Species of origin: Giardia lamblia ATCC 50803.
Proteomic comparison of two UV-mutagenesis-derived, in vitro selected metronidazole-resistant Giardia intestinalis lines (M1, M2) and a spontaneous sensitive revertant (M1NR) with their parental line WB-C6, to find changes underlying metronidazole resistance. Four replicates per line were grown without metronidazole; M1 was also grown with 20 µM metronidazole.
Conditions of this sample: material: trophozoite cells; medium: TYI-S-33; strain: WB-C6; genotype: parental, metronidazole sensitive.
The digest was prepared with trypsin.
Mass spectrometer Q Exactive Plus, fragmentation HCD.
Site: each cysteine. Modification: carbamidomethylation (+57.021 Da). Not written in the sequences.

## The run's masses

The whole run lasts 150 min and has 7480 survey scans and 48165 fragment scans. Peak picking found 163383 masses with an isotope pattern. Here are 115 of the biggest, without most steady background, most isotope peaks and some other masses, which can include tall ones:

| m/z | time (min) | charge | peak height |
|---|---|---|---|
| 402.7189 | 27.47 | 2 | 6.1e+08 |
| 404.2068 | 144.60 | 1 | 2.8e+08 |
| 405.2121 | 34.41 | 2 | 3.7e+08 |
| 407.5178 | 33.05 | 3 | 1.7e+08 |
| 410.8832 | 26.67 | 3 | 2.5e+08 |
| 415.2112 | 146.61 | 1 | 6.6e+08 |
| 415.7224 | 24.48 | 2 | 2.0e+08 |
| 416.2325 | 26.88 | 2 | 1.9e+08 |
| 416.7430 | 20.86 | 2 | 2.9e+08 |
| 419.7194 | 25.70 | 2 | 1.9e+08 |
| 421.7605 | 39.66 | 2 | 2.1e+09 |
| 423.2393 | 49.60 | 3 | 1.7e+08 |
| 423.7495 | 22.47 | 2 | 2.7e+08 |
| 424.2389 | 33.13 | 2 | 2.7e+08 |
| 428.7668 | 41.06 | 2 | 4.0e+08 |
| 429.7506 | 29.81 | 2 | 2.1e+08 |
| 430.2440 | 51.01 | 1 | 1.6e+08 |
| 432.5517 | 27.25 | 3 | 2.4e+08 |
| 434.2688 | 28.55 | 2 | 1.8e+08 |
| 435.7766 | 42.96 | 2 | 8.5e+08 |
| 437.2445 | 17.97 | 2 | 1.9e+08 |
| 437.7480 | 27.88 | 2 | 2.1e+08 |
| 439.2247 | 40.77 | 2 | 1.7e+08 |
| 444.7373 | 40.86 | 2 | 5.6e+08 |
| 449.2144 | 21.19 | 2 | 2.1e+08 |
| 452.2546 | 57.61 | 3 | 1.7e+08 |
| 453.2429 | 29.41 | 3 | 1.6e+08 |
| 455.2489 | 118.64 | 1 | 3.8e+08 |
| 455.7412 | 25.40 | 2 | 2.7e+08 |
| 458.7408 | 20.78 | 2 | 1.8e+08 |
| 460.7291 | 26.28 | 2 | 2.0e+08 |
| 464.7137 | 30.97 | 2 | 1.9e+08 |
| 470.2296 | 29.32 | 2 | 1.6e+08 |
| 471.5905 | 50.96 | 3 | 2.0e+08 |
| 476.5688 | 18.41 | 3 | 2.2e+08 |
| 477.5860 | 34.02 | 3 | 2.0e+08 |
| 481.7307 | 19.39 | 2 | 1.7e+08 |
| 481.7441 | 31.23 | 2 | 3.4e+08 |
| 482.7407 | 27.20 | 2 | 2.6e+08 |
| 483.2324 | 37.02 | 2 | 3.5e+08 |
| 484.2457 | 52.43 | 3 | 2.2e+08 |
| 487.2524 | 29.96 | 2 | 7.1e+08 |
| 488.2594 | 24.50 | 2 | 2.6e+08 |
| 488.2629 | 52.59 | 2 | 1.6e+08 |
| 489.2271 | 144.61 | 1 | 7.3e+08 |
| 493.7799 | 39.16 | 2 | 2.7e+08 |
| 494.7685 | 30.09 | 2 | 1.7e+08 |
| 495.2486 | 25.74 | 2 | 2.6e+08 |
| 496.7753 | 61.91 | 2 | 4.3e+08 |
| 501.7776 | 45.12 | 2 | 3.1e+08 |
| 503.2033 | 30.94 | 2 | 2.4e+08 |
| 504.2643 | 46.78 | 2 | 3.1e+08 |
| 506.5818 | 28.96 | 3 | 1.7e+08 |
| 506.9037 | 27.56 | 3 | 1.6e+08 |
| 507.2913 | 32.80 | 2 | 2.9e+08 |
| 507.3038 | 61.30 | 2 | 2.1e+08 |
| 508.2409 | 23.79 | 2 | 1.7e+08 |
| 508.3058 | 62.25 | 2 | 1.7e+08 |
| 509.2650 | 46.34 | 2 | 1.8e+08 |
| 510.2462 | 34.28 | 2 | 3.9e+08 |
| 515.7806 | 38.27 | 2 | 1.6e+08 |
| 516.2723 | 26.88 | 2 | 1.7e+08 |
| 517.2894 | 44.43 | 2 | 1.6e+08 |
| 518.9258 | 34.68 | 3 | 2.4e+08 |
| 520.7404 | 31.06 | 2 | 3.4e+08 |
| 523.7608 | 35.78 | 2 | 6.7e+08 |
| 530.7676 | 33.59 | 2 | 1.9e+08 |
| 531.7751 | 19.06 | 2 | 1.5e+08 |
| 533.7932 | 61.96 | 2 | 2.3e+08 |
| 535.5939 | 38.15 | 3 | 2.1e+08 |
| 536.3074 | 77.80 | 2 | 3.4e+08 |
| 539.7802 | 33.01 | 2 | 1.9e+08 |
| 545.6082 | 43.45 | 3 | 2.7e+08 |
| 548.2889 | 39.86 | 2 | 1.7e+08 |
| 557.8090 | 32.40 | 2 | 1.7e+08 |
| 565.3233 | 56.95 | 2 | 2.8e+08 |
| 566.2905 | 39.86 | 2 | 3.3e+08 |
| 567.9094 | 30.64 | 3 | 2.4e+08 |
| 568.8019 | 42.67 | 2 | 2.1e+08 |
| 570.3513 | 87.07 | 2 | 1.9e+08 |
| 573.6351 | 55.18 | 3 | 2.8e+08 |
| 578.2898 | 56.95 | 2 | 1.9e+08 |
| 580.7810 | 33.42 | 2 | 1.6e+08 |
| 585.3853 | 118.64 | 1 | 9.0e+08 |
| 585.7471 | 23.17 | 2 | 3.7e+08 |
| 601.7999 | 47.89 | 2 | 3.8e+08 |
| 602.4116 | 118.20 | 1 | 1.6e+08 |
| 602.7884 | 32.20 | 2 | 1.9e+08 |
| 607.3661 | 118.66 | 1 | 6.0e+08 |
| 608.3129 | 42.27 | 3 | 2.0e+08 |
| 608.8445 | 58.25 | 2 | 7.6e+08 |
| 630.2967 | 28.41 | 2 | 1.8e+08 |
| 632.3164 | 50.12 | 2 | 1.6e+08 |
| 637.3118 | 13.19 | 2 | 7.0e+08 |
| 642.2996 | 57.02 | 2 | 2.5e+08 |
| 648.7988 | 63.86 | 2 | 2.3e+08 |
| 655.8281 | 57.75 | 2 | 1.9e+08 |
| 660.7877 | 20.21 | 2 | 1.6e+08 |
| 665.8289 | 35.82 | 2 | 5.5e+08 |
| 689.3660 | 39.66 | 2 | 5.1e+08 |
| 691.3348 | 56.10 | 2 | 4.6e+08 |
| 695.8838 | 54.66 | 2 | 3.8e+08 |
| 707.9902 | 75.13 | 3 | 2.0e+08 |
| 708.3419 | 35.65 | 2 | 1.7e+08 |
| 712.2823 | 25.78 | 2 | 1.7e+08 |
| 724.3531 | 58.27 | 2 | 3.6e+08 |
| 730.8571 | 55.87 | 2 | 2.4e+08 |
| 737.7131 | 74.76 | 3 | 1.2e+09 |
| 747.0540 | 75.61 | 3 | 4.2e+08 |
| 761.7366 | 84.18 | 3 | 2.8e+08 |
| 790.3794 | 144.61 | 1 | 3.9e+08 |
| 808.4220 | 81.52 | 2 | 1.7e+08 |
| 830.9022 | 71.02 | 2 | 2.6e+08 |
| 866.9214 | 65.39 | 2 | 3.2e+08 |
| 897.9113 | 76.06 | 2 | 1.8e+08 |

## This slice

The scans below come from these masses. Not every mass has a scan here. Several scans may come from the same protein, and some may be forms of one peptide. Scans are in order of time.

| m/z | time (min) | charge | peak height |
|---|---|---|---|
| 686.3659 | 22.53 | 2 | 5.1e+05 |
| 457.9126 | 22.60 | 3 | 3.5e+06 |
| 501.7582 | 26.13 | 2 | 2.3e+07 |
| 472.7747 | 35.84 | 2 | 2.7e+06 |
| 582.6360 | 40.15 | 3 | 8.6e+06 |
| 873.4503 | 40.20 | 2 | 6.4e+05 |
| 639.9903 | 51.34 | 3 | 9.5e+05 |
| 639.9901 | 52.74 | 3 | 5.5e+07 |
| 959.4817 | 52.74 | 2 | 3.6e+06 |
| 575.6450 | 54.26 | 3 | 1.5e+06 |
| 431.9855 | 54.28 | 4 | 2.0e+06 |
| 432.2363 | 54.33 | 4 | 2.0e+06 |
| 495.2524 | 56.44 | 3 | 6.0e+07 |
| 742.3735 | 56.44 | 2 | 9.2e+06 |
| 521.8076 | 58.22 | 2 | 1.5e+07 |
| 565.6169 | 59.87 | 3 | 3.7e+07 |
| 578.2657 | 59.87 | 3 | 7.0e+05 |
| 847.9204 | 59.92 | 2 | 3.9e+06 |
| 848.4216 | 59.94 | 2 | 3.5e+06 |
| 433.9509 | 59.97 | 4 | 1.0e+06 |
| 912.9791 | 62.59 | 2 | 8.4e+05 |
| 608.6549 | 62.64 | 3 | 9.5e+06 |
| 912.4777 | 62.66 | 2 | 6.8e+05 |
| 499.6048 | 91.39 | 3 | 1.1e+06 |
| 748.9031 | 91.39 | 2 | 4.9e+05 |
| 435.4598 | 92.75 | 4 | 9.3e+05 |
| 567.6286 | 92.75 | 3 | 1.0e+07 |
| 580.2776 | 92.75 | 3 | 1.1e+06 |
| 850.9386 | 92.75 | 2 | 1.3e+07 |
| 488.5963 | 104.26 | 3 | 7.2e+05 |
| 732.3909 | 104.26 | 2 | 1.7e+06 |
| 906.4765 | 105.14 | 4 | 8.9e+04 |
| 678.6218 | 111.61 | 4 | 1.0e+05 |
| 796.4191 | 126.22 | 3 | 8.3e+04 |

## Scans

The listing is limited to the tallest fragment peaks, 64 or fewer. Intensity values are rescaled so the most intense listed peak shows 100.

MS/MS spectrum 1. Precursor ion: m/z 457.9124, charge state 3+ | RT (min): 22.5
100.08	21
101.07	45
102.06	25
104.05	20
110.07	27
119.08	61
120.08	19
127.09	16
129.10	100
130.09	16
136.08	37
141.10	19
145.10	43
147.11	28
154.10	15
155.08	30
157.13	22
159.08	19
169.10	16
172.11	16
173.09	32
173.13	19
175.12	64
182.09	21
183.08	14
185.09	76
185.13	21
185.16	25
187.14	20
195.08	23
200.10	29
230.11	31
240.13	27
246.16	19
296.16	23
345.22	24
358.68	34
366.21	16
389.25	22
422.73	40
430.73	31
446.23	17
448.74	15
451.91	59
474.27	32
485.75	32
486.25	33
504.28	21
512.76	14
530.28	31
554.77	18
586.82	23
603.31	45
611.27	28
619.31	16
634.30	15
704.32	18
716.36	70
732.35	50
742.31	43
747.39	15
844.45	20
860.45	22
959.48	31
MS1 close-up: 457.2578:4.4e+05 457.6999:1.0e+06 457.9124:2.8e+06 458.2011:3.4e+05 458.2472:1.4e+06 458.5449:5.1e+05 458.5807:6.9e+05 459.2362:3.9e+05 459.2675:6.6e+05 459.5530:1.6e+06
Labelled peaks:
175.12 y1+ +R
246.16 y2+ +A
345.22 y3+ +V
474.27 y4+ +E
603.31 y5+ +E
732.35 y6+ +E
860.45 y7+ +K
430.73 y7++
530.28 y9++ +AQ
586.82 y10++ +L
200.10 b2+ +QA
485.75 y8-H2O++
486.25 y8-NH3++
182.09 b2-H2O+
183.08 b2-NH3+
296.16 b3-NH3+
366.21 b4-H2O+
101.07 a1+
172.11 a2+
451.91 p-H2O+++
102.06 imm E
Best match: QALAQKEEEVAR
P(correct): 0.99
Protein: Coiled-coil protein (GL50803_00113677, A0A644F1V6)

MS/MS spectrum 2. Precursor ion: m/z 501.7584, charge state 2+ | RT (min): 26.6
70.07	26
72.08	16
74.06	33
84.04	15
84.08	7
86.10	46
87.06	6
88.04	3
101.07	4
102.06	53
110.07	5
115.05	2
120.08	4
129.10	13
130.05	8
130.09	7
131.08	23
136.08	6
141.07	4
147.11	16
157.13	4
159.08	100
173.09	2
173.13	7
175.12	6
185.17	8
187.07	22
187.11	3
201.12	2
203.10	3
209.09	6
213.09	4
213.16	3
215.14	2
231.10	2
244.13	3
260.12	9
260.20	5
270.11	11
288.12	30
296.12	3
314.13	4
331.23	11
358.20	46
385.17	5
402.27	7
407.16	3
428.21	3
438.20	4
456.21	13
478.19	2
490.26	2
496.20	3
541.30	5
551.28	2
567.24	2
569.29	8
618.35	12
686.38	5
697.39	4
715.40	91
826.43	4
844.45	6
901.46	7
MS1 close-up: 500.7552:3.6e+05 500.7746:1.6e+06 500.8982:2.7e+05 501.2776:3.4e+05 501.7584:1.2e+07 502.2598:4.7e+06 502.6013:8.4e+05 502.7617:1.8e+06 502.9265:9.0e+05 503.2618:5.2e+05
Labelled peaks:
147.11 y1+ +K
260.20 y2+ +L
331.23 y3+ +A
402.27 y4+ +A
618.35 y6+ +DT
715.40 y7+ +P
358.20 y7++
844.45 y8+ +E
901.46 y9+ +G
159.08 b2+ +TG
288.12 b3+ +E
385.17 b4+ +P
129.10 y1-H2O+
130.09 y1-NH3+
697.39 y7-H2O+
826.43 y8-H2O+
141.07 b2-H2O+
270.11 b3-H2O+
74.06 a1+
131.08 a2+
260.12 a3+
173.09 internal TA
187.07 internal GE
213.09 internal PD
244.13 internal TAA
296.12 internal PDT-H2O
314.13 internal PDT
456.21 internal PDTAA
569.29 internal PDTAAL
70.07 imm P
84.04 imm E-H2O
84.08 imm K-NH3
86.10 imm L/I
88.04 imm D
102.06 imm E
Best match: TGEPDTAALK
P(correct): 0.99
Protein: Coiled-coil protein (GL50803_00113677, A0A644F1V6)

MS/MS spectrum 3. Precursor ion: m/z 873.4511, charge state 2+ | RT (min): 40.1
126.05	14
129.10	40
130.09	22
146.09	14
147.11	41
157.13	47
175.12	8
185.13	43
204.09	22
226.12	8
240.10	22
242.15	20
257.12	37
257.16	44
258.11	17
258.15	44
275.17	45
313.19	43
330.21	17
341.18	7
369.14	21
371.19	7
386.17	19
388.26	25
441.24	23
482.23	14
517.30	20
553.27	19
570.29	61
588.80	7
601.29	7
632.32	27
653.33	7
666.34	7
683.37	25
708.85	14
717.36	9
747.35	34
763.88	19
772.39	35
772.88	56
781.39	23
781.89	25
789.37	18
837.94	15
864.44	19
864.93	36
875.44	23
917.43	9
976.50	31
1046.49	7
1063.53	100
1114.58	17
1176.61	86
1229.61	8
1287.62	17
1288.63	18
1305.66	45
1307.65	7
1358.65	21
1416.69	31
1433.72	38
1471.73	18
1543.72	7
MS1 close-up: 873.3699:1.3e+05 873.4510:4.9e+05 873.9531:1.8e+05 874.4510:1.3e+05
Labelled peaks:
147.11 y1+ +K
275.17 y2+ +Q
388.26 y3+ +I
517.30 y4+ +E
632.32 y5+ +D
747.35 y6+ +D
875.44 y7+ +K
976.50 y8+ +T
1063.53 y9+ +S
1176.61 y10+ +I
588.80 y10++
1305.66 y11+ +E
653.33 y11++
1433.72 y12+ +Q
717.36 y12++
781.39 y13++ +Q
837.94 y14++ +L
185.13 b2+ +AL
313.19 b3+ +Q
441.24 b4+ +Q
570.29 b5+ +E
683.37 b6+ +I
1114.58 b10+
1229.61 b11+ +D
1358.65 b12+ +E
1471.73 b13+ +I
129.10 y1-H2O+
130.09 y1-NH3+
257.16 y2-H2O+
258.15 y2-NH3+
1046.49 y9-NH3+
1287.62 y11-H2O+
1288.63 y11-NH3+
1416.69 y12-NH3+
708.85 y12-NH3++
772.39 y13-H2O++
772.88 y13-NH3++
553.27 b5-NH3+
666.34 b6-NH3+
157.13 a2+
864.44 p-H2O++
864.93 p-NH3++
240.10 internal QE-H2O
242.15 internal LQ
257.12 internal QQ
258.11 internal QE
371.19 internal QEI
386.17 internal QQE
781.89 y13++ iso1
Best match: ALQQEISTKDDEIQK
P(correct): 0.99
Protein: Coiled-coil protein (GL50803_00113677, A0A644F1V6)

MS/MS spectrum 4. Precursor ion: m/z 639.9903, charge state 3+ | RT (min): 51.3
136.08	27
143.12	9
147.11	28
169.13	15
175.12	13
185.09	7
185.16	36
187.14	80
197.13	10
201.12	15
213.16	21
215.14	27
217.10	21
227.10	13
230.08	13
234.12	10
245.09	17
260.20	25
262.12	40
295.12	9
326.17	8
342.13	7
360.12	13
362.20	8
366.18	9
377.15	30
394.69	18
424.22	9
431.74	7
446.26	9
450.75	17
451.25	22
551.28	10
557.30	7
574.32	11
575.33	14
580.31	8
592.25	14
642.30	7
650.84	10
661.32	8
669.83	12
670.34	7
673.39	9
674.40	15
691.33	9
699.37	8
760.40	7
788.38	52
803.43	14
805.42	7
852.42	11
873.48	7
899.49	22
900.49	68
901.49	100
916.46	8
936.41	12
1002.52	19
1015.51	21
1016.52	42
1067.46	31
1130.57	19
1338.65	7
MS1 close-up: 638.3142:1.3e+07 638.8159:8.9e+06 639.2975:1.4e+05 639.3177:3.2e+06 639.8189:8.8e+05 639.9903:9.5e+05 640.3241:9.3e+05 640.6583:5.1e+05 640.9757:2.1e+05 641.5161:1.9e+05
Labelled peaks:
147.11 y1+ +K
362.20 y3+ +SQ
592.25 y5+ +DD
691.33 y6+ +V
788.38 y7+ +P
394.69 y7++
1338.65 y12+
669.83 y12++
852.42 y15++ +LDH
215.14 b2+ +TL
580.31 b5+ +LDH
873.48 b8+ +PPV
1002.52 b9+ +E
661.32 y12-NH3++
197.13 b2-H2O+
187.14 a2+
326.17 internal PVE
366.18 internal LDH
551.28 internal PPVEQ
Best match: TLLDHPPVEQPVDDSQK
P(correct): 0.99
Protein: Coiled-coil protein (GL50803_00113677, A0A644F1V6)

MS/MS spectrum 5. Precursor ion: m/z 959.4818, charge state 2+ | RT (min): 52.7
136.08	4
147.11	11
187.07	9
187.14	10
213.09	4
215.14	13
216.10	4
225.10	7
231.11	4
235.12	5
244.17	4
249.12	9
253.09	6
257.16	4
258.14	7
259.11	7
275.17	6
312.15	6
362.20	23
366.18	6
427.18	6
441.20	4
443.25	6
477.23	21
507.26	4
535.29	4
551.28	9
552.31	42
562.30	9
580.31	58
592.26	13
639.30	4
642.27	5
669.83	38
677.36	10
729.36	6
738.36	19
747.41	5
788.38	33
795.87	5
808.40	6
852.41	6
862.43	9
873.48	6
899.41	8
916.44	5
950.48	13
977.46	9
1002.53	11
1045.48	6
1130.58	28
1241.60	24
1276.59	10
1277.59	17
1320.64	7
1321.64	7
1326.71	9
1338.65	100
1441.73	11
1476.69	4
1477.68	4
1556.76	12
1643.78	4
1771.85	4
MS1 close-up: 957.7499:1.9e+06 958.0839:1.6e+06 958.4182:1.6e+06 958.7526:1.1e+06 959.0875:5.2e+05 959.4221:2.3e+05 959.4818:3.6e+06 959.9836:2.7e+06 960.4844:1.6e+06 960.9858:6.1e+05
The same neutral mass as scan 4, at another charge. Shared peaks include scan 4's b9+, y1+, y3+, y5+, y7+, y12+, y12++ and y15++.
Labelled peaks:
147.11 y1+ +K
275.17 y2+ +Q
362.20 y3+ +S
477.23 y4+ +D
592.26 y5+ +D
788.38 y7+ +PV
916.44 y8+ +Q
1045.48 y9+ +E
1241.60 y11+ +PV
1338.65 y12+ +P
669.83 y12++
738.36 y13++ +H
795.87 y14++ +D
852.41 y15++ +L
215.14 b2+ +TL
443.25 b4+ +LD
580.31 b5+ +H
677.36 b6+ +P
873.48 b8+ +PV
1002.53 b9+ +E
1130.58 b10+ +Q
1326.71 b12+ +PV
1441.73 b13+ +D
1556.76 b14+ +D
1643.78 b15+ +S
1771.85 b16+ +Q
257.16 y2-H2O+
258.14 y2-NH3+
899.41 y8-NH3+
1320.64 y12-H2O+
1321.64 y12-NH3+
729.36 y13-H2O++
562.30 b5-H2O+
187.14 a2+
552.31 a5+
950.48 p-H2O++
216.10 internal SQ
225.10 internal DH-CO
235.12 internal HP
253.09 internal DH
312.15 internal PVD
366.18 internal LDH
427.18 internal PVDD
551.28 internal PPVEQ
642.27 internal PVDDSQ
Best match: TLLDHPPVEQPVDDSQK
P(correct): 0.99
Protein: Coiled-coil protein (GL50803_00113677, A0A644F1V6)

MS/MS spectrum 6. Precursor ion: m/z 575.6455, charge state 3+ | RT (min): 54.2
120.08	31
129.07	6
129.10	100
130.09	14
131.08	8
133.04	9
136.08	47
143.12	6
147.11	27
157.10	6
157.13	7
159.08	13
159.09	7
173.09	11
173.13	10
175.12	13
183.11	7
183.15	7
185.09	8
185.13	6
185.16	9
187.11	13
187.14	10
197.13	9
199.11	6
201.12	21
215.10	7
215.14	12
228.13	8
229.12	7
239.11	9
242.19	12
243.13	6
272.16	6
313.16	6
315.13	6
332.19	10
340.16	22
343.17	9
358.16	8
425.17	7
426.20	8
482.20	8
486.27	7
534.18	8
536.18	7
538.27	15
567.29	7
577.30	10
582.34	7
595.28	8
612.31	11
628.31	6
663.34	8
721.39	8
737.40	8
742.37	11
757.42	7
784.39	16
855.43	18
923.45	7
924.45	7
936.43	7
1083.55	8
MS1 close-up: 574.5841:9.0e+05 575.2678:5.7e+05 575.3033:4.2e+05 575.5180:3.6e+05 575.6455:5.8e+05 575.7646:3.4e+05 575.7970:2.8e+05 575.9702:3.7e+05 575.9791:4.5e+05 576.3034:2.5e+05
Labelled peaks:
147.11 y1+ +K
332.19 y3+ +GQ
582.34 y5+ +HI
784.39 y7+ +SD
855.43 y8+ +A
1083.55 y10+ +DL
663.34 y12++ +LE
742.37 y14++ +SA
242.19 b2+ +LK
757.42 b7+
129.10 y1-H2O+
130.09 y1-NH3+
Best match: LKSALEDLASDHIGQK
P(correct): 0.99
Protein: Coiled-coil protein (GL50803_00113677, A0A644F1V6)

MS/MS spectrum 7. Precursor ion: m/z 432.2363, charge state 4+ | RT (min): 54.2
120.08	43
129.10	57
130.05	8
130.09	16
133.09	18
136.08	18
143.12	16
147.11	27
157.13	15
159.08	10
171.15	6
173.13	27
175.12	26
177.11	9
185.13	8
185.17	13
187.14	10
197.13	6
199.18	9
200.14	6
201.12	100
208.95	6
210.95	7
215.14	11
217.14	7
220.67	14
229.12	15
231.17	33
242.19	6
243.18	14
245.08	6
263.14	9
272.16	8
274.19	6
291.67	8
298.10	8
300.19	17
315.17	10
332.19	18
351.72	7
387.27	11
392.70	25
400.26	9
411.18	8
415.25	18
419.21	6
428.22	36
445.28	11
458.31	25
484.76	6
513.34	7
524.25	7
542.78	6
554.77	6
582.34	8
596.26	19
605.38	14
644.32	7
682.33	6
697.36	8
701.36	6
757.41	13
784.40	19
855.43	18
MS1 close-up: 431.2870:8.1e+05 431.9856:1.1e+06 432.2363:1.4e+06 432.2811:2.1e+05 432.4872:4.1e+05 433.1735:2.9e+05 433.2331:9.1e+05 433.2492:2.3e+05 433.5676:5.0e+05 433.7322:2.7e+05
Labelled peaks:
147.11 y1+ +K
332.19 y3+ +GQ
445.28 y4+ +I
582.34 y5+ +H
291.67 y5++
697.36 y6+ +D
784.40 y7+ +S
392.70 y7++
855.43 y8+ +A
428.22 y8++
484.76 y9++ +L
242.19 b2+ +LK
400.26 b4+ +SA
513.34 b5+ +L
757.41 b7+ +ED
129.10 y1-H2O+
130.09 y1-NH3+
315.17 y3-NH3+
419.21 y8-H2O++
272.16 internal SAL
Best match: LKSALEDLASDHIGQK at M+1
P(correct): 0.99
Protein: Coiled-coil protein (GL50803_00113677, A0A644F1V6)

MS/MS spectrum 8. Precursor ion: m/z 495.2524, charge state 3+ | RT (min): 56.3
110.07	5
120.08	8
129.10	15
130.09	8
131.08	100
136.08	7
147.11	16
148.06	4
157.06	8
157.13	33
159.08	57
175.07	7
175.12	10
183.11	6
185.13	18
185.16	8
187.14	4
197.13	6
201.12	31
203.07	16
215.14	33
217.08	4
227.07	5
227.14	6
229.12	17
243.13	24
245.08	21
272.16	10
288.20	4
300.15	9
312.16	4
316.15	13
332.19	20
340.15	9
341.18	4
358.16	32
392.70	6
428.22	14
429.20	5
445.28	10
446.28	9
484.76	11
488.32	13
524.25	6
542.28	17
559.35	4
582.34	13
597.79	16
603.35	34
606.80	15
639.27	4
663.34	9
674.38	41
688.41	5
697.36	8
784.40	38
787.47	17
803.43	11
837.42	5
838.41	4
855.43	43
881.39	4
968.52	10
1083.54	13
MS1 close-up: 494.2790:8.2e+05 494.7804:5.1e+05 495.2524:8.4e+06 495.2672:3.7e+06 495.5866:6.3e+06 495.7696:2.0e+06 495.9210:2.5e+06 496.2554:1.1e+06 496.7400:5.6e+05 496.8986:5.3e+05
Against scan 6, this peptide measures about 241.18 Da lighter. The peaks in common include scan 6's y1+, y3+, y5+, y7+, y8+, y10+ and y12++.
Labelled peaks:
147.11 y1+ +K
332.19 y3+ +GQ
445.28 y4+ +I
582.34 y5+ +H
697.36 y6+ +D
784.40 y7+ +S
392.70 y7++
855.43 y8+ +A
428.22 y8++
968.52 y9+ +L
484.76 y9++
1083.54 y10+ +D
542.28 y10++
606.80 y11++ +E
663.34 y12++ +L
159.08 b2+ +SA
272.16 b3+ +L
129.10 y1-H2O+
130.09 y1-NH3+
837.42 y8-H2O+
838.41 y8-NH3+
597.79 y11-H2O++
131.08 a2+
157.13 internal AL-CO
175.07 internal SD-CO
185.13 internal AL
201.12 internal DL-CO
203.07 internal SD
215.14 internal LE-CO
217.08 internal ED-CO
227.07 internal ED-H2O
229.12 internal DL
243.13 internal LE
245.08 internal ED
300.15 internal DLA
358.16 internal LED
110.07 imm H
Best match: SALEDLASDHIGQK
P(correct): 0.99
Protein: Coiled-coil protein (GL50803_00113677, A0A644F1V6)

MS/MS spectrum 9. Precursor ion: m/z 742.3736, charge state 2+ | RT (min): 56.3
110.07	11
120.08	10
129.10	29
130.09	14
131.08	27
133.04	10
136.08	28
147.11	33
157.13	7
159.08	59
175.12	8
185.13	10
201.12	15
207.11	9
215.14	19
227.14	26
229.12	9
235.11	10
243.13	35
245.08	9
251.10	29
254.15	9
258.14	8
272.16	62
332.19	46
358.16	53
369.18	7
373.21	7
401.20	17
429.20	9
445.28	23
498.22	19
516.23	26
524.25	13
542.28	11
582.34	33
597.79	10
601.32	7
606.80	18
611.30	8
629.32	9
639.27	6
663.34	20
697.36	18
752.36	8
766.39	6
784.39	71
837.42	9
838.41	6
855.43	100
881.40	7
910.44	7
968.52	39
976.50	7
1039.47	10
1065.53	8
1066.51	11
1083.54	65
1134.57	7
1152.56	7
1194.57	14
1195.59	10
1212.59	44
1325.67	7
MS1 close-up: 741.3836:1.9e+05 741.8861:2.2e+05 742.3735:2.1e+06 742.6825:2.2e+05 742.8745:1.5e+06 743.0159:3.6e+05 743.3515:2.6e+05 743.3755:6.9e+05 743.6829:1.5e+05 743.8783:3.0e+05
The same neutral mass as scan 8, at another charge and at about the same time. The peaks in common include scan 8's y6+, y7+, y8+, y9+, y10+, y10++, y11++ and y12++.
Labelled peaks:
147.11 y1+ +K
332.19 y3+ +GQ
445.28 y4+ +I
582.34 y5+ +H
697.36 y6+ +D
784.39 y7+ +S
855.43 y8+ +A
968.52 y9+ +L
1083.54 y10+ +D
542.28 y10++
1212.59 y11+ +E
606.80 y11++
1325.67 y12+ +L
663.34 y12++
159.08 b2+ +SA
272.16 b3+ +L
401.20 b4+ +E
516.23 b5+ +D
629.32 b6+ +L
1039.47 b10+
1152.56 b11+ +I
129.10 y1-H2O+
130.09 y1-NH3+
258.14 y2-NH3+
837.42 y8-H2O+
838.41 y8-NH3+
1065.53 y10-H2O+
1066.51 y10-NH3+
1194.57 y11-H2O+
597.79 y11-H2O++
254.15 b3-H2O+
498.22 b5-H2O+
611.30 b6-H2O+
131.08 a2+
373.21 a4+
601.32 a6+
157.13 internal AL-CO
185.13 internal AL
201.12 internal DL-CO
215.14 internal LE-CO
229.12 internal DL
243.13 internal LE
245.08 internal ED
358.16 internal LED
429.20 internal ALED
110.07 imm H
Best match: SALEDLASDHIGQK
P(correct): 0.99
Protein: Coiled-coil protein (GL50803_00113677, A0A644F1V6)

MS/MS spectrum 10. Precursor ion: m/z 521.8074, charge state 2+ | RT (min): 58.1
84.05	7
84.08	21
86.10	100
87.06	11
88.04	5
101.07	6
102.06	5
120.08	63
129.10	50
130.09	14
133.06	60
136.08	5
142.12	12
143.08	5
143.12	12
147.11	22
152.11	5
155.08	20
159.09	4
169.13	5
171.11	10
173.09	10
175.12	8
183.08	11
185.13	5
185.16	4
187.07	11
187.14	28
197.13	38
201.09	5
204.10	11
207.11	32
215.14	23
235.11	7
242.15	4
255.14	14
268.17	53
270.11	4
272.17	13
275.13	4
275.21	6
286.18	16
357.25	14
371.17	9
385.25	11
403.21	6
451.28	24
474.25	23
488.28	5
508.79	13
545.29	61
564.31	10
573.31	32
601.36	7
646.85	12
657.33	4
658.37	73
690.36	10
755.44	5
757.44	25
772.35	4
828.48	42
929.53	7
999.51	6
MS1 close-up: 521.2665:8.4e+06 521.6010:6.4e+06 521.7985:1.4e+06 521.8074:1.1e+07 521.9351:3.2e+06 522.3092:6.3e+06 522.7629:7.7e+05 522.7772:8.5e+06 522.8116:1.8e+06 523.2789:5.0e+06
Labelled peaks:
175.12 y1+ +R
272.17 y2+ +P
403.21 y3+ +M
474.25 y4+ +A
545.29 y5+ +A
658.37 y6+ +I
757.44 y7+ +V
828.48 y8+ +A
929.53 y9+ +T
215.14 b2+ +LT
286.18 b3+ +A
385.25 b4+ +V
255.14 y2-NH3+
197.13 b2-H2O+
268.17 b3-H2O+
187.14 a2+
357.25 a4+
143.08 internal AA
143.12 internal AV-CO
155.08 internal TA-H2O
171.11 internal AV
173.09 internal TA
185.13 internal IA
86.10 imm L/I
Best match: LTAVIAAMPR
P(correct): 0.99
Protein: Coiled-coil protein (GL50803_00113677, A0A644F1V6)

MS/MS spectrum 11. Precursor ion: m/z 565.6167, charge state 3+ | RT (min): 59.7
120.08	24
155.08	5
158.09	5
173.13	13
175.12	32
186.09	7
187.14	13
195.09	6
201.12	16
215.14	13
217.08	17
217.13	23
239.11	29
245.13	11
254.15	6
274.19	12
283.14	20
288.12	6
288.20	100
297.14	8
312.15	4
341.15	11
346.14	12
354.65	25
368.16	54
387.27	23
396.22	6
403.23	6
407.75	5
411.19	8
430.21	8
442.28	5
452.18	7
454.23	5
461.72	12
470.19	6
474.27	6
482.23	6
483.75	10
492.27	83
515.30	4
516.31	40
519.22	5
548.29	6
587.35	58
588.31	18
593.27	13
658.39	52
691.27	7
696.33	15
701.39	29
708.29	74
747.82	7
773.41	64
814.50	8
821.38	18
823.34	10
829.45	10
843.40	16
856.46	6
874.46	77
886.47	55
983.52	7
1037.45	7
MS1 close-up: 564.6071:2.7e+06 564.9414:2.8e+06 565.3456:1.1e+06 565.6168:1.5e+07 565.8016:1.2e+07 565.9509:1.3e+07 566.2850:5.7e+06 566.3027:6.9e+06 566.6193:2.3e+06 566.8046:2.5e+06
Labelled peaks:
175.12 y1+ +R
274.19 y2+ +V
387.27 y3+ +L
516.31 y4+ +E
587.35 y5+ +A
658.39 y6+ +A
773.41 y7+ +D
874.46 y8+ +T
239.11 b2+ +TH
368.16 b3+ +E
593.27 b5+ +PQ
297.14 b5++
708.29 b6+ +D
354.65 b6++
821.38 b7+ +I
411.19 b7++
461.72 b8++ +T
1037.45 b9+ +D
158.09 y1-NH3+
856.46 y8-H2O+
691.27 b6-NH3+
346.14 b6-NH3++
187.14 internal IT-CO
215.14 internal IT
217.08 internal TD
288.12 internal TDA
341.15 internal PQD
454.23 internal PQDI
470.19 internal EPQD
Best match: THEPQDITDAAELVR
P(correct): 0.99
Protein: Coiled-coil protein (GL50803_00113677, A0A644F1V6)
Probable second peptide in the scan: FPGQLNADLR/2 at m/z 565.80, with b2+ 245.13, y2+ 288.20, y3+ 403.23, b4+ 430.21, y4+ 474.27, y5+ 588.31, y6+ 701.39, y7+ 829.45, b8+ 843.40, y8+ 886.47, y9+ 983.52

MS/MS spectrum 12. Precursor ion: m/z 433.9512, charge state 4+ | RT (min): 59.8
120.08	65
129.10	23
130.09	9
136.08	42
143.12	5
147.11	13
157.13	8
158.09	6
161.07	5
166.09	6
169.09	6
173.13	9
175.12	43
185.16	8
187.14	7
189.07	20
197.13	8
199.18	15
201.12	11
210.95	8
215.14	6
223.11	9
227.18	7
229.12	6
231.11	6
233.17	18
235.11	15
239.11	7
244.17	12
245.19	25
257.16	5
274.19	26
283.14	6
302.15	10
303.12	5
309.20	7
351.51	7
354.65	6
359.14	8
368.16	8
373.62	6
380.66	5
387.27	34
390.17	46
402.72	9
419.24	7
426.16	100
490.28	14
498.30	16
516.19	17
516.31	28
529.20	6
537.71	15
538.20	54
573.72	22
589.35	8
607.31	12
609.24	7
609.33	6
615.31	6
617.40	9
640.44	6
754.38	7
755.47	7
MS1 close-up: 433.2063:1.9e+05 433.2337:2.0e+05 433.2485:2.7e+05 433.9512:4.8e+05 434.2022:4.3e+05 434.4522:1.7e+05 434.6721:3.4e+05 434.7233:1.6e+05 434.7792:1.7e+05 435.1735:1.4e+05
Relative to scan 11, the neutral mass is about 37.95 Da heavier. Recurring here: scan 11's b2+, b3+, y1+, y2+, y3+ and y4+. Shifted by that mass, divided by the ion's charge: scan 11's b6++ to 373.62.
Labelled peaks:
175.12 y1+ +R
274.19 y2+ +V
387.27 y3+ +L
516.31 y4+ +E
239.11 b2+ +TH
368.16 b3+ +E
373.62 b6++ +PQD(ca)
538.20 b9++ +ITD
573.72 b10++ +A
609.24 b11++ +A
158.09 y1-NH3+
257.16 y2-NH3+
498.30 y4-H2O+
529.20 b9-H2O++
Best match: THEPQDITDAAELVR and a calcium ion in place of two protons (+37.947 Da), position not fixed by the fragments
P(correct): 0.90
Protein: Coiled-coil protein (GL50803_00113677, A0A644F1V6)

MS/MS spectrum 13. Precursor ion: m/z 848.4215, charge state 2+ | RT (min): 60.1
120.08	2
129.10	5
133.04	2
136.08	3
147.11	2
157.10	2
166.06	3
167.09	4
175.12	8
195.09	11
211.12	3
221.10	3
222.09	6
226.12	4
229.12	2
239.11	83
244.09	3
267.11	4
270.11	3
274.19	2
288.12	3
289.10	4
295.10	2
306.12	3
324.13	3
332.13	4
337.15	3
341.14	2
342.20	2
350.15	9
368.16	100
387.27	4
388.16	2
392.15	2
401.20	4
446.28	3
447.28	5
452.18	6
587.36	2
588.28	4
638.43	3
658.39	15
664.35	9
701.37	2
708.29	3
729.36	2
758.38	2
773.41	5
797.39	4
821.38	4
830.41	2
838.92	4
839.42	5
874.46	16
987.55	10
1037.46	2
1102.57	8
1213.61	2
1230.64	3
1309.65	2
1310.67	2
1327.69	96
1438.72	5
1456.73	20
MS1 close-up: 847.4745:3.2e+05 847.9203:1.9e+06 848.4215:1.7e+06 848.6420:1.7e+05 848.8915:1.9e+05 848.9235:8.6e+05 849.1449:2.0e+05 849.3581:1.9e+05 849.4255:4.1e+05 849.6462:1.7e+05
Labelled peaks:
175.12 y1+ +R
274.19 y2+ +V
387.27 y3+ +L
658.39 y6+ +AAE
773.41 y7+ +D
874.46 y8+ +T
987.55 y9+ +I
1102.57 y10+ +D
1230.64 y11+ +Q
1327.69 y12+ +P
664.35 y12++
1456.73 y13+ +E
797.39 y14++ +H
239.11 b2+ +TH
368.16 b3+ +E
708.29 b6+ +PQD
821.38 b7+ +I
1037.46 b9+ +TD
1213.61 y11-NH3+
1438.72 y13-H2O+
221.10 b2-H2O+
350.15 b3-H2O+
211.12 a2+
838.92 p-H2O++
226.12 internal PQ
229.12 internal DI
244.09 internal QD
267.11 internal HE
270.11 internal TDA-H2O
288.12 internal TDA
341.14 internal PQD
342.20 internal ELV
401.20 internal ITDA
839.42 p-H2O++ iso1
Best match: THEPQDITDAAELVR at M+1
P(correct): 0.99
Protein: Coiled-coil protein (GL50803_00113677, A0A644F1V6)

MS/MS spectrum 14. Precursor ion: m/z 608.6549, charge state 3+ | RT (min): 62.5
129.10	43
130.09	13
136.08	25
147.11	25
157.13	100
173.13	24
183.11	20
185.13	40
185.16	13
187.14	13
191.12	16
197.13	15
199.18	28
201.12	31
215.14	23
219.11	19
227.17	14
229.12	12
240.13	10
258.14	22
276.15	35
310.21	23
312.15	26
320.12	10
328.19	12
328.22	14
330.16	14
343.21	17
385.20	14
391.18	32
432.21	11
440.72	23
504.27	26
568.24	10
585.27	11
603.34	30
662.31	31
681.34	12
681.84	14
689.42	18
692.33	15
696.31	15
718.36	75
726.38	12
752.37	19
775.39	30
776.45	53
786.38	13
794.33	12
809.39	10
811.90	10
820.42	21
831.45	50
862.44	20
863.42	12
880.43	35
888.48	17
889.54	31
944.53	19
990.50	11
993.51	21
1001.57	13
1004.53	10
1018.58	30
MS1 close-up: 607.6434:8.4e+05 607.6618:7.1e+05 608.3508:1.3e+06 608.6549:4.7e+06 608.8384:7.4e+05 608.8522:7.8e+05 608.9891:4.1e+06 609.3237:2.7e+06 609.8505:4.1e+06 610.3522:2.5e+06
Labelled peaks:
147.11 y1+ +K
276.15 y2+ +E
391.18 y3+ +D
504.27 y4+ +I
603.34 y5+ +V
718.36 y6+ +D
831.45 y7+ +I
944.53 y8+ +L
726.38 y12++
820.42 y14++ +ST
185.13 b2+ +AL
752.37 b7+
880.43 b8+ +Q
440.72 b8++
993.51 b9+ +L
129.10 y1-H2O+
130.09 y1-NH3+
258.14 y2-H2O+
811.90 y14-NH3++
432.21 b8-NH3++
157.13 a2+
173.13 internal LS-CO
183.11 internal LS-H2O
199.18 internal LI-CO
201.12 internal LS
227.17 internal LI
229.12 internal ID
328.19 internal IDV
Best match: ALSTHNQQLIDVIDEK
P(correct): 0.99
Protein: Coiled-coil protein (GL50803_00113677, A0A644F1V6)

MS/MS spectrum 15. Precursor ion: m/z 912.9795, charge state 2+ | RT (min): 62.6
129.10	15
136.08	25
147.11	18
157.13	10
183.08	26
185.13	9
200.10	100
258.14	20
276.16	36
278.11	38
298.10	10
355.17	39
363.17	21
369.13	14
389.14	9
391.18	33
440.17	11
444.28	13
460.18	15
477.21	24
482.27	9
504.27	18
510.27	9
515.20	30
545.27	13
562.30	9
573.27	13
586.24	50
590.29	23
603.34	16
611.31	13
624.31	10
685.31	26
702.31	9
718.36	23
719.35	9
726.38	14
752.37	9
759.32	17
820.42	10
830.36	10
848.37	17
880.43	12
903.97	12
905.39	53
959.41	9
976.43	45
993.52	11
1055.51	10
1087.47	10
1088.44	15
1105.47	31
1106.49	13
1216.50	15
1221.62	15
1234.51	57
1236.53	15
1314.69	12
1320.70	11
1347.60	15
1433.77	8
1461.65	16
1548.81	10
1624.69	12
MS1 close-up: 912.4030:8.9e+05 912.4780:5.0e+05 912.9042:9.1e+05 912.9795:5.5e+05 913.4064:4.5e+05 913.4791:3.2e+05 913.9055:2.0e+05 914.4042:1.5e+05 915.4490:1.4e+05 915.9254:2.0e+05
Labelled peaks:
147.11 y1+ +K
276.16 y2+ +E
391.18 y3+ +D
504.27 y4+ +I
603.34 y5+ +V
718.36 y6+ +D
1314.69 y11+
726.38 y12++ +H
820.42 y14++ +ST
185.13 b2+ +AL
510.27 b5+ +STH
624.31 b6+ +N
752.37 b7+ +Q
880.43 b8+ +Q
993.52 b9+ +L
1221.62 b11+ +ID
611.31 b11++
1320.70 b12+ +V
1433.77 b13+ +I
1548.81 b14+ +D
129.10 y1-H2O+
258.14 y2-H2O+
157.13 a2+
482.27 a5+
903.97 p-NH3++
Best match: ALSTHNQQLIDVIDEK at M+1
P(correct): 0.99
Protein: Coiled-coil protein (GL50803_00113677, A0A644F1V6)

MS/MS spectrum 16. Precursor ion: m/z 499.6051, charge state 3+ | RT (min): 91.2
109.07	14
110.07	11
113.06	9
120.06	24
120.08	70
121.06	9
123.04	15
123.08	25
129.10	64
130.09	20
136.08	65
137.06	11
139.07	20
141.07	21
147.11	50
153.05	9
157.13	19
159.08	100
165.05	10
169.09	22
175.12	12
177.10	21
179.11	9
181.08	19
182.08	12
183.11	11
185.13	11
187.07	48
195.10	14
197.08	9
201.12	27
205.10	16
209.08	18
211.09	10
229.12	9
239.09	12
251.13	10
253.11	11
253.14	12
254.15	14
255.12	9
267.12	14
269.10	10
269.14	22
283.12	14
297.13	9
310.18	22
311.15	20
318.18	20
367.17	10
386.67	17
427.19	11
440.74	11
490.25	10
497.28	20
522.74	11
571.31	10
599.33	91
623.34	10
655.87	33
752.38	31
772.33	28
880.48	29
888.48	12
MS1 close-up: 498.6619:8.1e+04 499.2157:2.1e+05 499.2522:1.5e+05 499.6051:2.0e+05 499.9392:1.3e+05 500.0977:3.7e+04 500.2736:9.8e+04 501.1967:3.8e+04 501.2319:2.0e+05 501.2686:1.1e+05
Labelled peaks:
147.11 y1+ +K
310.18 y2+ +Y
623.34 y5+ +ELA
752.38 y6+ +E
880.48 y7+ +K
440.74 y7++
497.28 y8++ +L
599.33 y10++ +GF
655.87 y11++ +I
187.07 b2+ +DA
129.10 y1-H2O+
130.09 y1-NH3+
159.08 a2+
157.13 internal AI-CO
177.10 internal GF-CO
185.13 internal AI
205.10 internal GF
318.18 internal IGF
120.08 imm F
136.08 imm Y
Best match: DAIGFLKEELAYK
P(correct): 0.99
Protein: Coiled-coil protein (GL50803_00113677, A0A644F1V6)

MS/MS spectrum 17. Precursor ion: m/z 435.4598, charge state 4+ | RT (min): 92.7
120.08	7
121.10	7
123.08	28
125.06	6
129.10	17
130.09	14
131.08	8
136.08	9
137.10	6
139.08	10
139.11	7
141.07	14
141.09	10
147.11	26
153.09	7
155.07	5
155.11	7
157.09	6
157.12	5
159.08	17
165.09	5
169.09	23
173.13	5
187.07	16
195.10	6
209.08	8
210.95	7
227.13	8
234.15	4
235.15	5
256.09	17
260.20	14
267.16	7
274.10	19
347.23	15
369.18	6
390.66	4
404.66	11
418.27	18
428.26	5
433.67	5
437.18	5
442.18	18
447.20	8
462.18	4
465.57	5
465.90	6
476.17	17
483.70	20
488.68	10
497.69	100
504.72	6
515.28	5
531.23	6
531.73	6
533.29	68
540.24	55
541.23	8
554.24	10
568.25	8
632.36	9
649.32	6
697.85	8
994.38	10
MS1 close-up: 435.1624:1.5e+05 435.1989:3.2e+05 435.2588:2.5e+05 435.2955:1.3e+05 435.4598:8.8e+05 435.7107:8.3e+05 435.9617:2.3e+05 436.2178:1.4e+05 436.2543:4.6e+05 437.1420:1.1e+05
Labelled peaks:
147.11 y1+ +K
260.20 y2+ +L
347.23 y3+ +S
418.27 y4+ +A
533.29 y5+ +D
632.36 y6+ +V
649.32 y12++
697.85 y13++ +P
187.07 b2+ +AD
274.10 b3+ +S
994.38 b10+
129.10 y1-H2O+
130.09 y1-NH3+
515.28 y5-H2O+
256.09 b3-H2O+
159.08 a2+
Best match: ADSAPSEVAQIVDASLK and a calcium ion in place of two protons (+37.947 Da), position not fixed by the fragments
P(correct): 0.90
Protein: Coiled-coil protein (GL50803_00113677, A0A644F1V6)

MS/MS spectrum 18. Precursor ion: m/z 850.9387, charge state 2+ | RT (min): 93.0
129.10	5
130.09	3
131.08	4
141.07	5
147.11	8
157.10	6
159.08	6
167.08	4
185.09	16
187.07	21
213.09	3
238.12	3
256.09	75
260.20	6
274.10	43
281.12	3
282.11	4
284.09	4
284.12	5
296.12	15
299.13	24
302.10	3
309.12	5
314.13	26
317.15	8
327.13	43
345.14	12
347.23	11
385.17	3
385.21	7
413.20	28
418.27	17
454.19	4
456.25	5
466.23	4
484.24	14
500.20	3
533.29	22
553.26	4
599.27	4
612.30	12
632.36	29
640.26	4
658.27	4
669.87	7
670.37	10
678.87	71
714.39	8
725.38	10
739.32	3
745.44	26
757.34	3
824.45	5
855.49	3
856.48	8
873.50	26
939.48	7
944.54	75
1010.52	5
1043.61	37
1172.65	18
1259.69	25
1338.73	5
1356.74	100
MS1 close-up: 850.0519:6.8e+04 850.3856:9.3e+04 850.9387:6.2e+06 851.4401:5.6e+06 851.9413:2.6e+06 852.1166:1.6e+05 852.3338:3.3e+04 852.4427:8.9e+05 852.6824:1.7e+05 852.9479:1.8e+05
Relative to scan 17, this peptide measures about 37.95 Da lighter. Recurring here: that scan's b2+, b3+, y1+, y2+, y3+, y4+, y5+ and y6+. Shifted by that mass, divided by the ion's charge: scan 17's y13++ to 678.87.
Labelled peaks:
147.11 y1+ +K
260.20 y2+ +L
347.23 y3+ +S
418.27 y4+ +A
533.29 y5+ +D
632.36 y6+ +V
745.44 y7+ +I
873.50 y8+ +Q
944.54 y9+ +A
1043.61 y10+ +V
1172.65 y11+ +E
1259.69 y12+ +S
1356.74 y13+ +P
678.87 y13++
714.39 y14++ +A
187.07 b2+ +AD
274.10 b3+ +S
345.14 b4+ +A
658.27 b7+ +PSE
757.34 b8+ +V
129.10 y1-H2O+
130.09 y1-NH3+
855.49 y8-H2O+
856.48 y8-NH3+
1338.73 y13-H2O+
669.87 y13-H2O++
256.09 b3-H2O+
327.13 b4-H2O+
640.26 b7-H2O+
739.32 b8-H2O+
159.08 a2+
317.15 a4+
157.10 internal PS-CO
167.08 internal PS-H2O
185.09 internal PS
296.12 internal PSE-H2O
314.13 internal PSE
385.17 internal APSE
413.20 internal PSEV
456.25 internal QIVD
484.24 internal PSEVA
612.30 internal PSEVAQ
670.37 y13-H2O++ iso1
Best match: ADSAPSEVAQIVDASLK
P(correct): 0.99
Protein: Coiled-coil protein (GL50803_00113677, A0A644F1V6)

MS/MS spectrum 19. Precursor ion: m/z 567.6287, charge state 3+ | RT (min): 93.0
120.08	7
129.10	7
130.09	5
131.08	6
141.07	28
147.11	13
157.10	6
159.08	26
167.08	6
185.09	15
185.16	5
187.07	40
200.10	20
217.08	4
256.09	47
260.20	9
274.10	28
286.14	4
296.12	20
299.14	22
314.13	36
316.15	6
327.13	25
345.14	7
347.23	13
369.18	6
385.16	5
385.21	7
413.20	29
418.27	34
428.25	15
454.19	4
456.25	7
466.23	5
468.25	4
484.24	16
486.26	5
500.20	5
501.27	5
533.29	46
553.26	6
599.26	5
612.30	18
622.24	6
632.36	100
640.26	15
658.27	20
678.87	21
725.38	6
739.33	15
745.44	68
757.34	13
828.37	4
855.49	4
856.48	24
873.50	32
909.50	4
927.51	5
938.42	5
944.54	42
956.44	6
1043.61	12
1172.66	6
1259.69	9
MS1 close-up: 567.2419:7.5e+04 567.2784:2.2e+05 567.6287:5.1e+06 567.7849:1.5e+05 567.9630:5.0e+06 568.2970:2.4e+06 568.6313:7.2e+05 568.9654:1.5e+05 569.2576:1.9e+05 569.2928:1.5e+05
The same neutral mass as scan 18, at another charge and at about the same time. The peaks in common include scan 18's y6+, y7+, y8+, y9+, y10+, y11+, y12+ and y13++.
Labelled peaks:
147.11 y1+ +K
260.20 y2+ +L
347.23 y3+ +S
418.27 y4+ +A
533.29 y5+ +D
632.36 y6+ +V
745.44 y7+ +I
873.50 y8+ +Q
944.54 y9+ +A
1043.61 y10+ +V
1172.66 y11+ +E
1259.69 y12+ +S
678.87 y13++ +P
187.07 b2+ +AD
274.10 b3+ +S
345.14 b4+ +A
658.27 b7+ +PSE
757.34 b8+ +V
828.37 b9+ +A
956.44 b10+ +Q
129.10 y1-H2O+
130.09 y1-NH3+
855.49 y8-H2O+
856.48 y8-NH3+
428.25 y8-H2O++
927.51 y9-NH3+
256.09 b3-H2O+
327.13 b4-H2O+
640.26 b7-H2O+
739.33 b8-H2O+
938.42 b10-H2O+
159.08 a2+
157.10 internal PS-CO
167.08 internal PS-H2O
185.09 internal PS
200.10 internal AQ
217.08 internal SE
286.14 internal VDA
296.12 internal PSE-H2O
314.13 internal PSE
316.15 internal SEV
413.20 internal PSEV
456.25 internal QIVD
484.24 internal PSEVA
612.30 internal PSEVAQ
Best match: ADSAPSEVAQIVDASLK
P(correct): 0.99
Protein: Coiled-coil protein (GL50803_00113677, A0A644F1V6)

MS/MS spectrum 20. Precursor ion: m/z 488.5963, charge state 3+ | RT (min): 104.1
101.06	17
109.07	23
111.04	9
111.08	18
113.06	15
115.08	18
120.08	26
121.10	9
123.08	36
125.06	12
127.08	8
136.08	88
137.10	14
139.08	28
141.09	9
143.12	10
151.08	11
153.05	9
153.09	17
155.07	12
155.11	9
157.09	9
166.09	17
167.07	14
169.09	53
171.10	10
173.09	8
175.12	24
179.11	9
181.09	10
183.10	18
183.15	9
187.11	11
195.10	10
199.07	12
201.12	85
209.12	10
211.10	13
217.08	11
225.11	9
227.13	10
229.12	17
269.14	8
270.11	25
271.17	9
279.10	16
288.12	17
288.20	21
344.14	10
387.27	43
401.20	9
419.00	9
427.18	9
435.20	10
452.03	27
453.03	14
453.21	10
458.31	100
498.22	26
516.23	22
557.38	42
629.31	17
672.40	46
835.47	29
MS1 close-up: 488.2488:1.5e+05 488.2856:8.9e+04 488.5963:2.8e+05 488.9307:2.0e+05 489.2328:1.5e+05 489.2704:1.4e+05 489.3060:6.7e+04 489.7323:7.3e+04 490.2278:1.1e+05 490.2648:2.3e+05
Labelled peaks:
175.12 y1+ +R
288.20 y2+ +L
387.27 y3+ +V
458.31 y4+ +A
557.38 y5+ +V
672.40 y6+ +D
835.47 y7+ +Y
229.12 b2+ +DL
344.14 b3+ +D
516.23 b5+ +TA
629.31 b6+ +L
271.17 y2-NH3+
427.18 b4-H2O+
498.22 b5-H2O+
201.12 a2+
173.09 internal TA
199.07 internal DT-H2O
217.08 internal DT
270.11 internal DTA-H2O
279.10 internal YD
288.12 internal DTA
401.20 internal LDTA
136.08 imm Y
Best match: DLDTALYDVAVLR
P(correct): 0.99
Protein: Coiled-coil protein (GL50803_00113677, A0A644F1V6)

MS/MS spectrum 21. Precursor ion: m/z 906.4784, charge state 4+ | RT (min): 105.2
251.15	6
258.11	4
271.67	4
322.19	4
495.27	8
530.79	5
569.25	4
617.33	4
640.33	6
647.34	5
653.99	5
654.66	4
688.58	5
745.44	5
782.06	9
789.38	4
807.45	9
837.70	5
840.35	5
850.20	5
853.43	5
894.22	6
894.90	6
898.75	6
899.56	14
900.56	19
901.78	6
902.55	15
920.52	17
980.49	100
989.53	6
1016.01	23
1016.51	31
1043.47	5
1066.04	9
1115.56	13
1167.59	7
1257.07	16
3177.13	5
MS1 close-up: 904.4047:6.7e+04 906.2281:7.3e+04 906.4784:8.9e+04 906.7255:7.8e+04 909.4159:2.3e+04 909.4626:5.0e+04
Labelled peaks:
617.33 y5+
980.49 y17++
653.99 y17+++
1016.01 y18++ +A
251.15 b2+ +LH
322.19 b3+ +A
807.45 b8+
920.52 b9+ +I
647.34 b13++
989.53 b10-H2O+
495.27 b10-H2O++
530.79 b11-H2O++
1016.51 y18++ iso1
Best match: LHASVIDAISASQVVVAPPDFSNLLTDKDAELER at M+2
P(correct): 0.60
Protein: Coiled-coil protein (GL50803_00113677, A0A644F1V6), if the peptide is right

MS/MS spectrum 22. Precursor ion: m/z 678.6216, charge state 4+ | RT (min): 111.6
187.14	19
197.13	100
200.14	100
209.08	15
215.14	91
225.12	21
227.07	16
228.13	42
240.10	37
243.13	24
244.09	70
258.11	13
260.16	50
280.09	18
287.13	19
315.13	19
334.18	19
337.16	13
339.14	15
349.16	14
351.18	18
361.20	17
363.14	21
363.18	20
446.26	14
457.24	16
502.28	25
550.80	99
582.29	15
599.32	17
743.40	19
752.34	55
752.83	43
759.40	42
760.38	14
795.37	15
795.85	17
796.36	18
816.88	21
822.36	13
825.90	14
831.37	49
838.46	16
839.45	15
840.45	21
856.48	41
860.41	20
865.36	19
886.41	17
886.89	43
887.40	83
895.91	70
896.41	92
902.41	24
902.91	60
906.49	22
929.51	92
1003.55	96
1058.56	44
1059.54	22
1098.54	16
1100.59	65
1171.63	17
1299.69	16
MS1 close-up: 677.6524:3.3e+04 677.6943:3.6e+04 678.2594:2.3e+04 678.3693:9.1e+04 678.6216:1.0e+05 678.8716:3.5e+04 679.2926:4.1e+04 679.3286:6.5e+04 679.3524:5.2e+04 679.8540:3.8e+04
Labelled peaks:
759.40 y7+
929.51 y9+ +GL
1058.56 y10+ +E
1171.63 y11+ +I
1299.69 y12+ +Q
743.40 b7+
856.48 b8+ +L
225.12 b2-NH3+
838.46 b8-H2O+
839.45 b8-NH3+
840.45 b8-NH3+ iso1
Best match: QLTELTGLVASQAVQIEGLNAQLADK at M+1
P(correct): 0.90
Protein: Coiled-coil protein (GL50803_00113677, A0A644F1V6)

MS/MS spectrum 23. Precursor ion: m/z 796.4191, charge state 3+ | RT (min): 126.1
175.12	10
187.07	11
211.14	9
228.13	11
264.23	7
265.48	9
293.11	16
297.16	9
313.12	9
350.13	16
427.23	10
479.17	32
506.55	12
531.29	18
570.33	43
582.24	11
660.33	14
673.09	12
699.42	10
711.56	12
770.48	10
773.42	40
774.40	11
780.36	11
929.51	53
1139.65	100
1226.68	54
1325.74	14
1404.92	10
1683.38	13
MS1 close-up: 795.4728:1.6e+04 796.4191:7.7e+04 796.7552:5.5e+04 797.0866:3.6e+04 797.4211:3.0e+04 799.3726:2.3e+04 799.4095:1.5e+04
Labelled peaks:
175.12 y1+ +R
531.29 y4+ +NEL
660.33 y5+ +E
773.42 y6+ +L
929.51 y8+ +GV
1139.65 y10+ +PI
570.33 y10++
1226.68 y11+ +S
1325.74 y12+ +V
187.07 b2+ +DA
350.13 b3+ +Y
479.17 b4+ +E
211.14 internal PI
228.13 internal QV
293.11 internal YE
Best match: DAYELSLAAQVSPIGVLENELR
P(correct): 0.99
Protein: Coiled-coil protein (GL50803_00113677, A0A644F1V6)

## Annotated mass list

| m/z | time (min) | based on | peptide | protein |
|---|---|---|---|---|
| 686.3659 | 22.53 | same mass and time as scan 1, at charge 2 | QALAQKEEEVAR | Coiled-coil protein (A0A644F1V6) |
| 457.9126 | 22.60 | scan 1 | QALAQKEEEVAR | Coiled-coil protein (A0A644F1V6) |
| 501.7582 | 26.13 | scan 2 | TGEPDTAALK | Coiled-coil protein (A0A644F1V6) |
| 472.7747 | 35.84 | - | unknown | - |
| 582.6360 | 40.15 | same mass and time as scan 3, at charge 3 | ALQQEISTKDDEIQK | Coiled-coil protein (A0A644F1V6) |
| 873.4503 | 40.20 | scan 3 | ALQQEISTKDDEIQK | Coiled-coil protein (A0A644F1V6) |
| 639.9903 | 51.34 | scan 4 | TLLDHPPVEQPVDDSQK | Coiled-coil protein (A0A644F1V6) |
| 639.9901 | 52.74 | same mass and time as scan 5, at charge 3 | TLLDHPPVEQPVDDSQK | Coiled-coil protein (A0A644F1V6) |
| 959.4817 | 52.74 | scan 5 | TLLDHPPVEQPVDDSQK | Coiled-coil protein (A0A644F1V6) |
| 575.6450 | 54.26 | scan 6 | LKSALEDLASDHIGQK | Coiled-coil protein (A0A644F1V6) |
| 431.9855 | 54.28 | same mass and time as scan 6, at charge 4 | LKSALEDLASDHIGQK | Coiled-coil protein (A0A644F1V6) |
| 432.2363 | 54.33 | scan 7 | LKSALEDLASDHIGQK at M+1 | Coiled-coil protein (A0A644F1V6) |
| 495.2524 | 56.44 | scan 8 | SALEDLASDHIGQK | Coiled-coil protein (A0A644F1V6) |
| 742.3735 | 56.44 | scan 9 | SALEDLASDHIGQK | Coiled-coil protein (A0A644F1V6) |
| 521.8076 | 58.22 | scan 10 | LTAVIAAMPR | Coiled-coil protein (A0A644F1V6) |
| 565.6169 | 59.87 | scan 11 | THEPQDITDAAELVR | Coiled-coil protein (A0A644F1V6) |
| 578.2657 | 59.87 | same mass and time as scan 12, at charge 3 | THEPQDITDAAELVR + a calcium ion in place of two protons (+37.947 Da) (site open) | Coiled-coil protein (A0A644F1V6) |
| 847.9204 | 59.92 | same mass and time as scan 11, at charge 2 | THEPQDITDAAELVR | Coiled-coil protein (A0A644F1V6) |
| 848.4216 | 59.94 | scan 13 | THEPQDITDAAELVR at M+1 | Coiled-coil protein (A0A644F1V6) |
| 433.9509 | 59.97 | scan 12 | THEPQDITDAAELVR plus a calcium ion in place of two protons (+37.947 Da), site not determined | Coiled-coil protein (A0A644F1V6) |
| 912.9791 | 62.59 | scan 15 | ALSTHNQQLIDVIDEK at M+1 | Coiled-coil protein (A0A644F1V6) |
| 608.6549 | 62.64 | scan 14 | ALSTHNQQLIDVIDEK | Coiled-coil protein (A0A644F1V6) |
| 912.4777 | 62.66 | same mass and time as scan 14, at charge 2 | ALSTHNQQLIDVIDEK | Coiled-coil protein (A0A644F1V6) |
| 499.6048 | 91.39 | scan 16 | DAIGFLKEELAYK | Coiled-coil protein (A0A644F1V6) |
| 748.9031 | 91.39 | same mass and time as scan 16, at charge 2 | DAIGFLKEELAYK | Coiled-coil protein (A0A644F1V6) |
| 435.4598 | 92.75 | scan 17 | ADSAPSEVAQIVDASLK with a calcium ion in place of two protons (+37.947 Da) (unlocalised) | Coiled-coil protein (A0A644F1V6) |
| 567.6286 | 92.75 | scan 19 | ADSAPSEVAQIVDASLK | Coiled-coil protein (A0A644F1V6) |
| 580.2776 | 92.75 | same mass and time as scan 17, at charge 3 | ADSAPSEVAQIVDASLK plus a calcium ion in place of two protons (+37.947 Da), site not determined | Coiled-coil protein (A0A644F1V6) |
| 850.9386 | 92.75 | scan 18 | ADSAPSEVAQIVDASLK | Coiled-coil protein (A0A644F1V6) |
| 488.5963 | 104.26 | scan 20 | DLDTALYDVAVLR | Coiled-coil protein (A0A644F1V6) |
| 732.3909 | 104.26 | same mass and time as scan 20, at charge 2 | DLDTALYDVAVLR | Coiled-coil protein (A0A644F1V6) |
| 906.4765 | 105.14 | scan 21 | LHASVIDAISASQVVVAPPDFSNLLTDKDAELER at M+2 (uncertain) | Coiled-coil protein (A0A644F1V6), if the peptide is right |
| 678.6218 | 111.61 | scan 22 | QLTELTGLVASQAVQIEGLNAQLADK at M+1 | Coiled-coil protein (A0A644F1V6) |
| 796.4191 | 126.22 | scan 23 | DAYELSLAAQVSPIGVLENELR | Coiled-coil protein (A0A644F1V6) |

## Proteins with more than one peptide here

- Scans 1, 2, 3, 4, 5, 6, 7, 8, 9, 10, 11, 12, 13, 14, 15, 16, 17, 18, 19, 20, 22 and 23: 14 peptides of Coiled-coil protein (GL50803_00113677, A0A644F1V6). These scans cover residues 1037-1062, 1065-1077, 1106-1143, 1186-1202, 1205-1217 and 1226-1320 of its 3226 residues. Scan 21 may belong here too.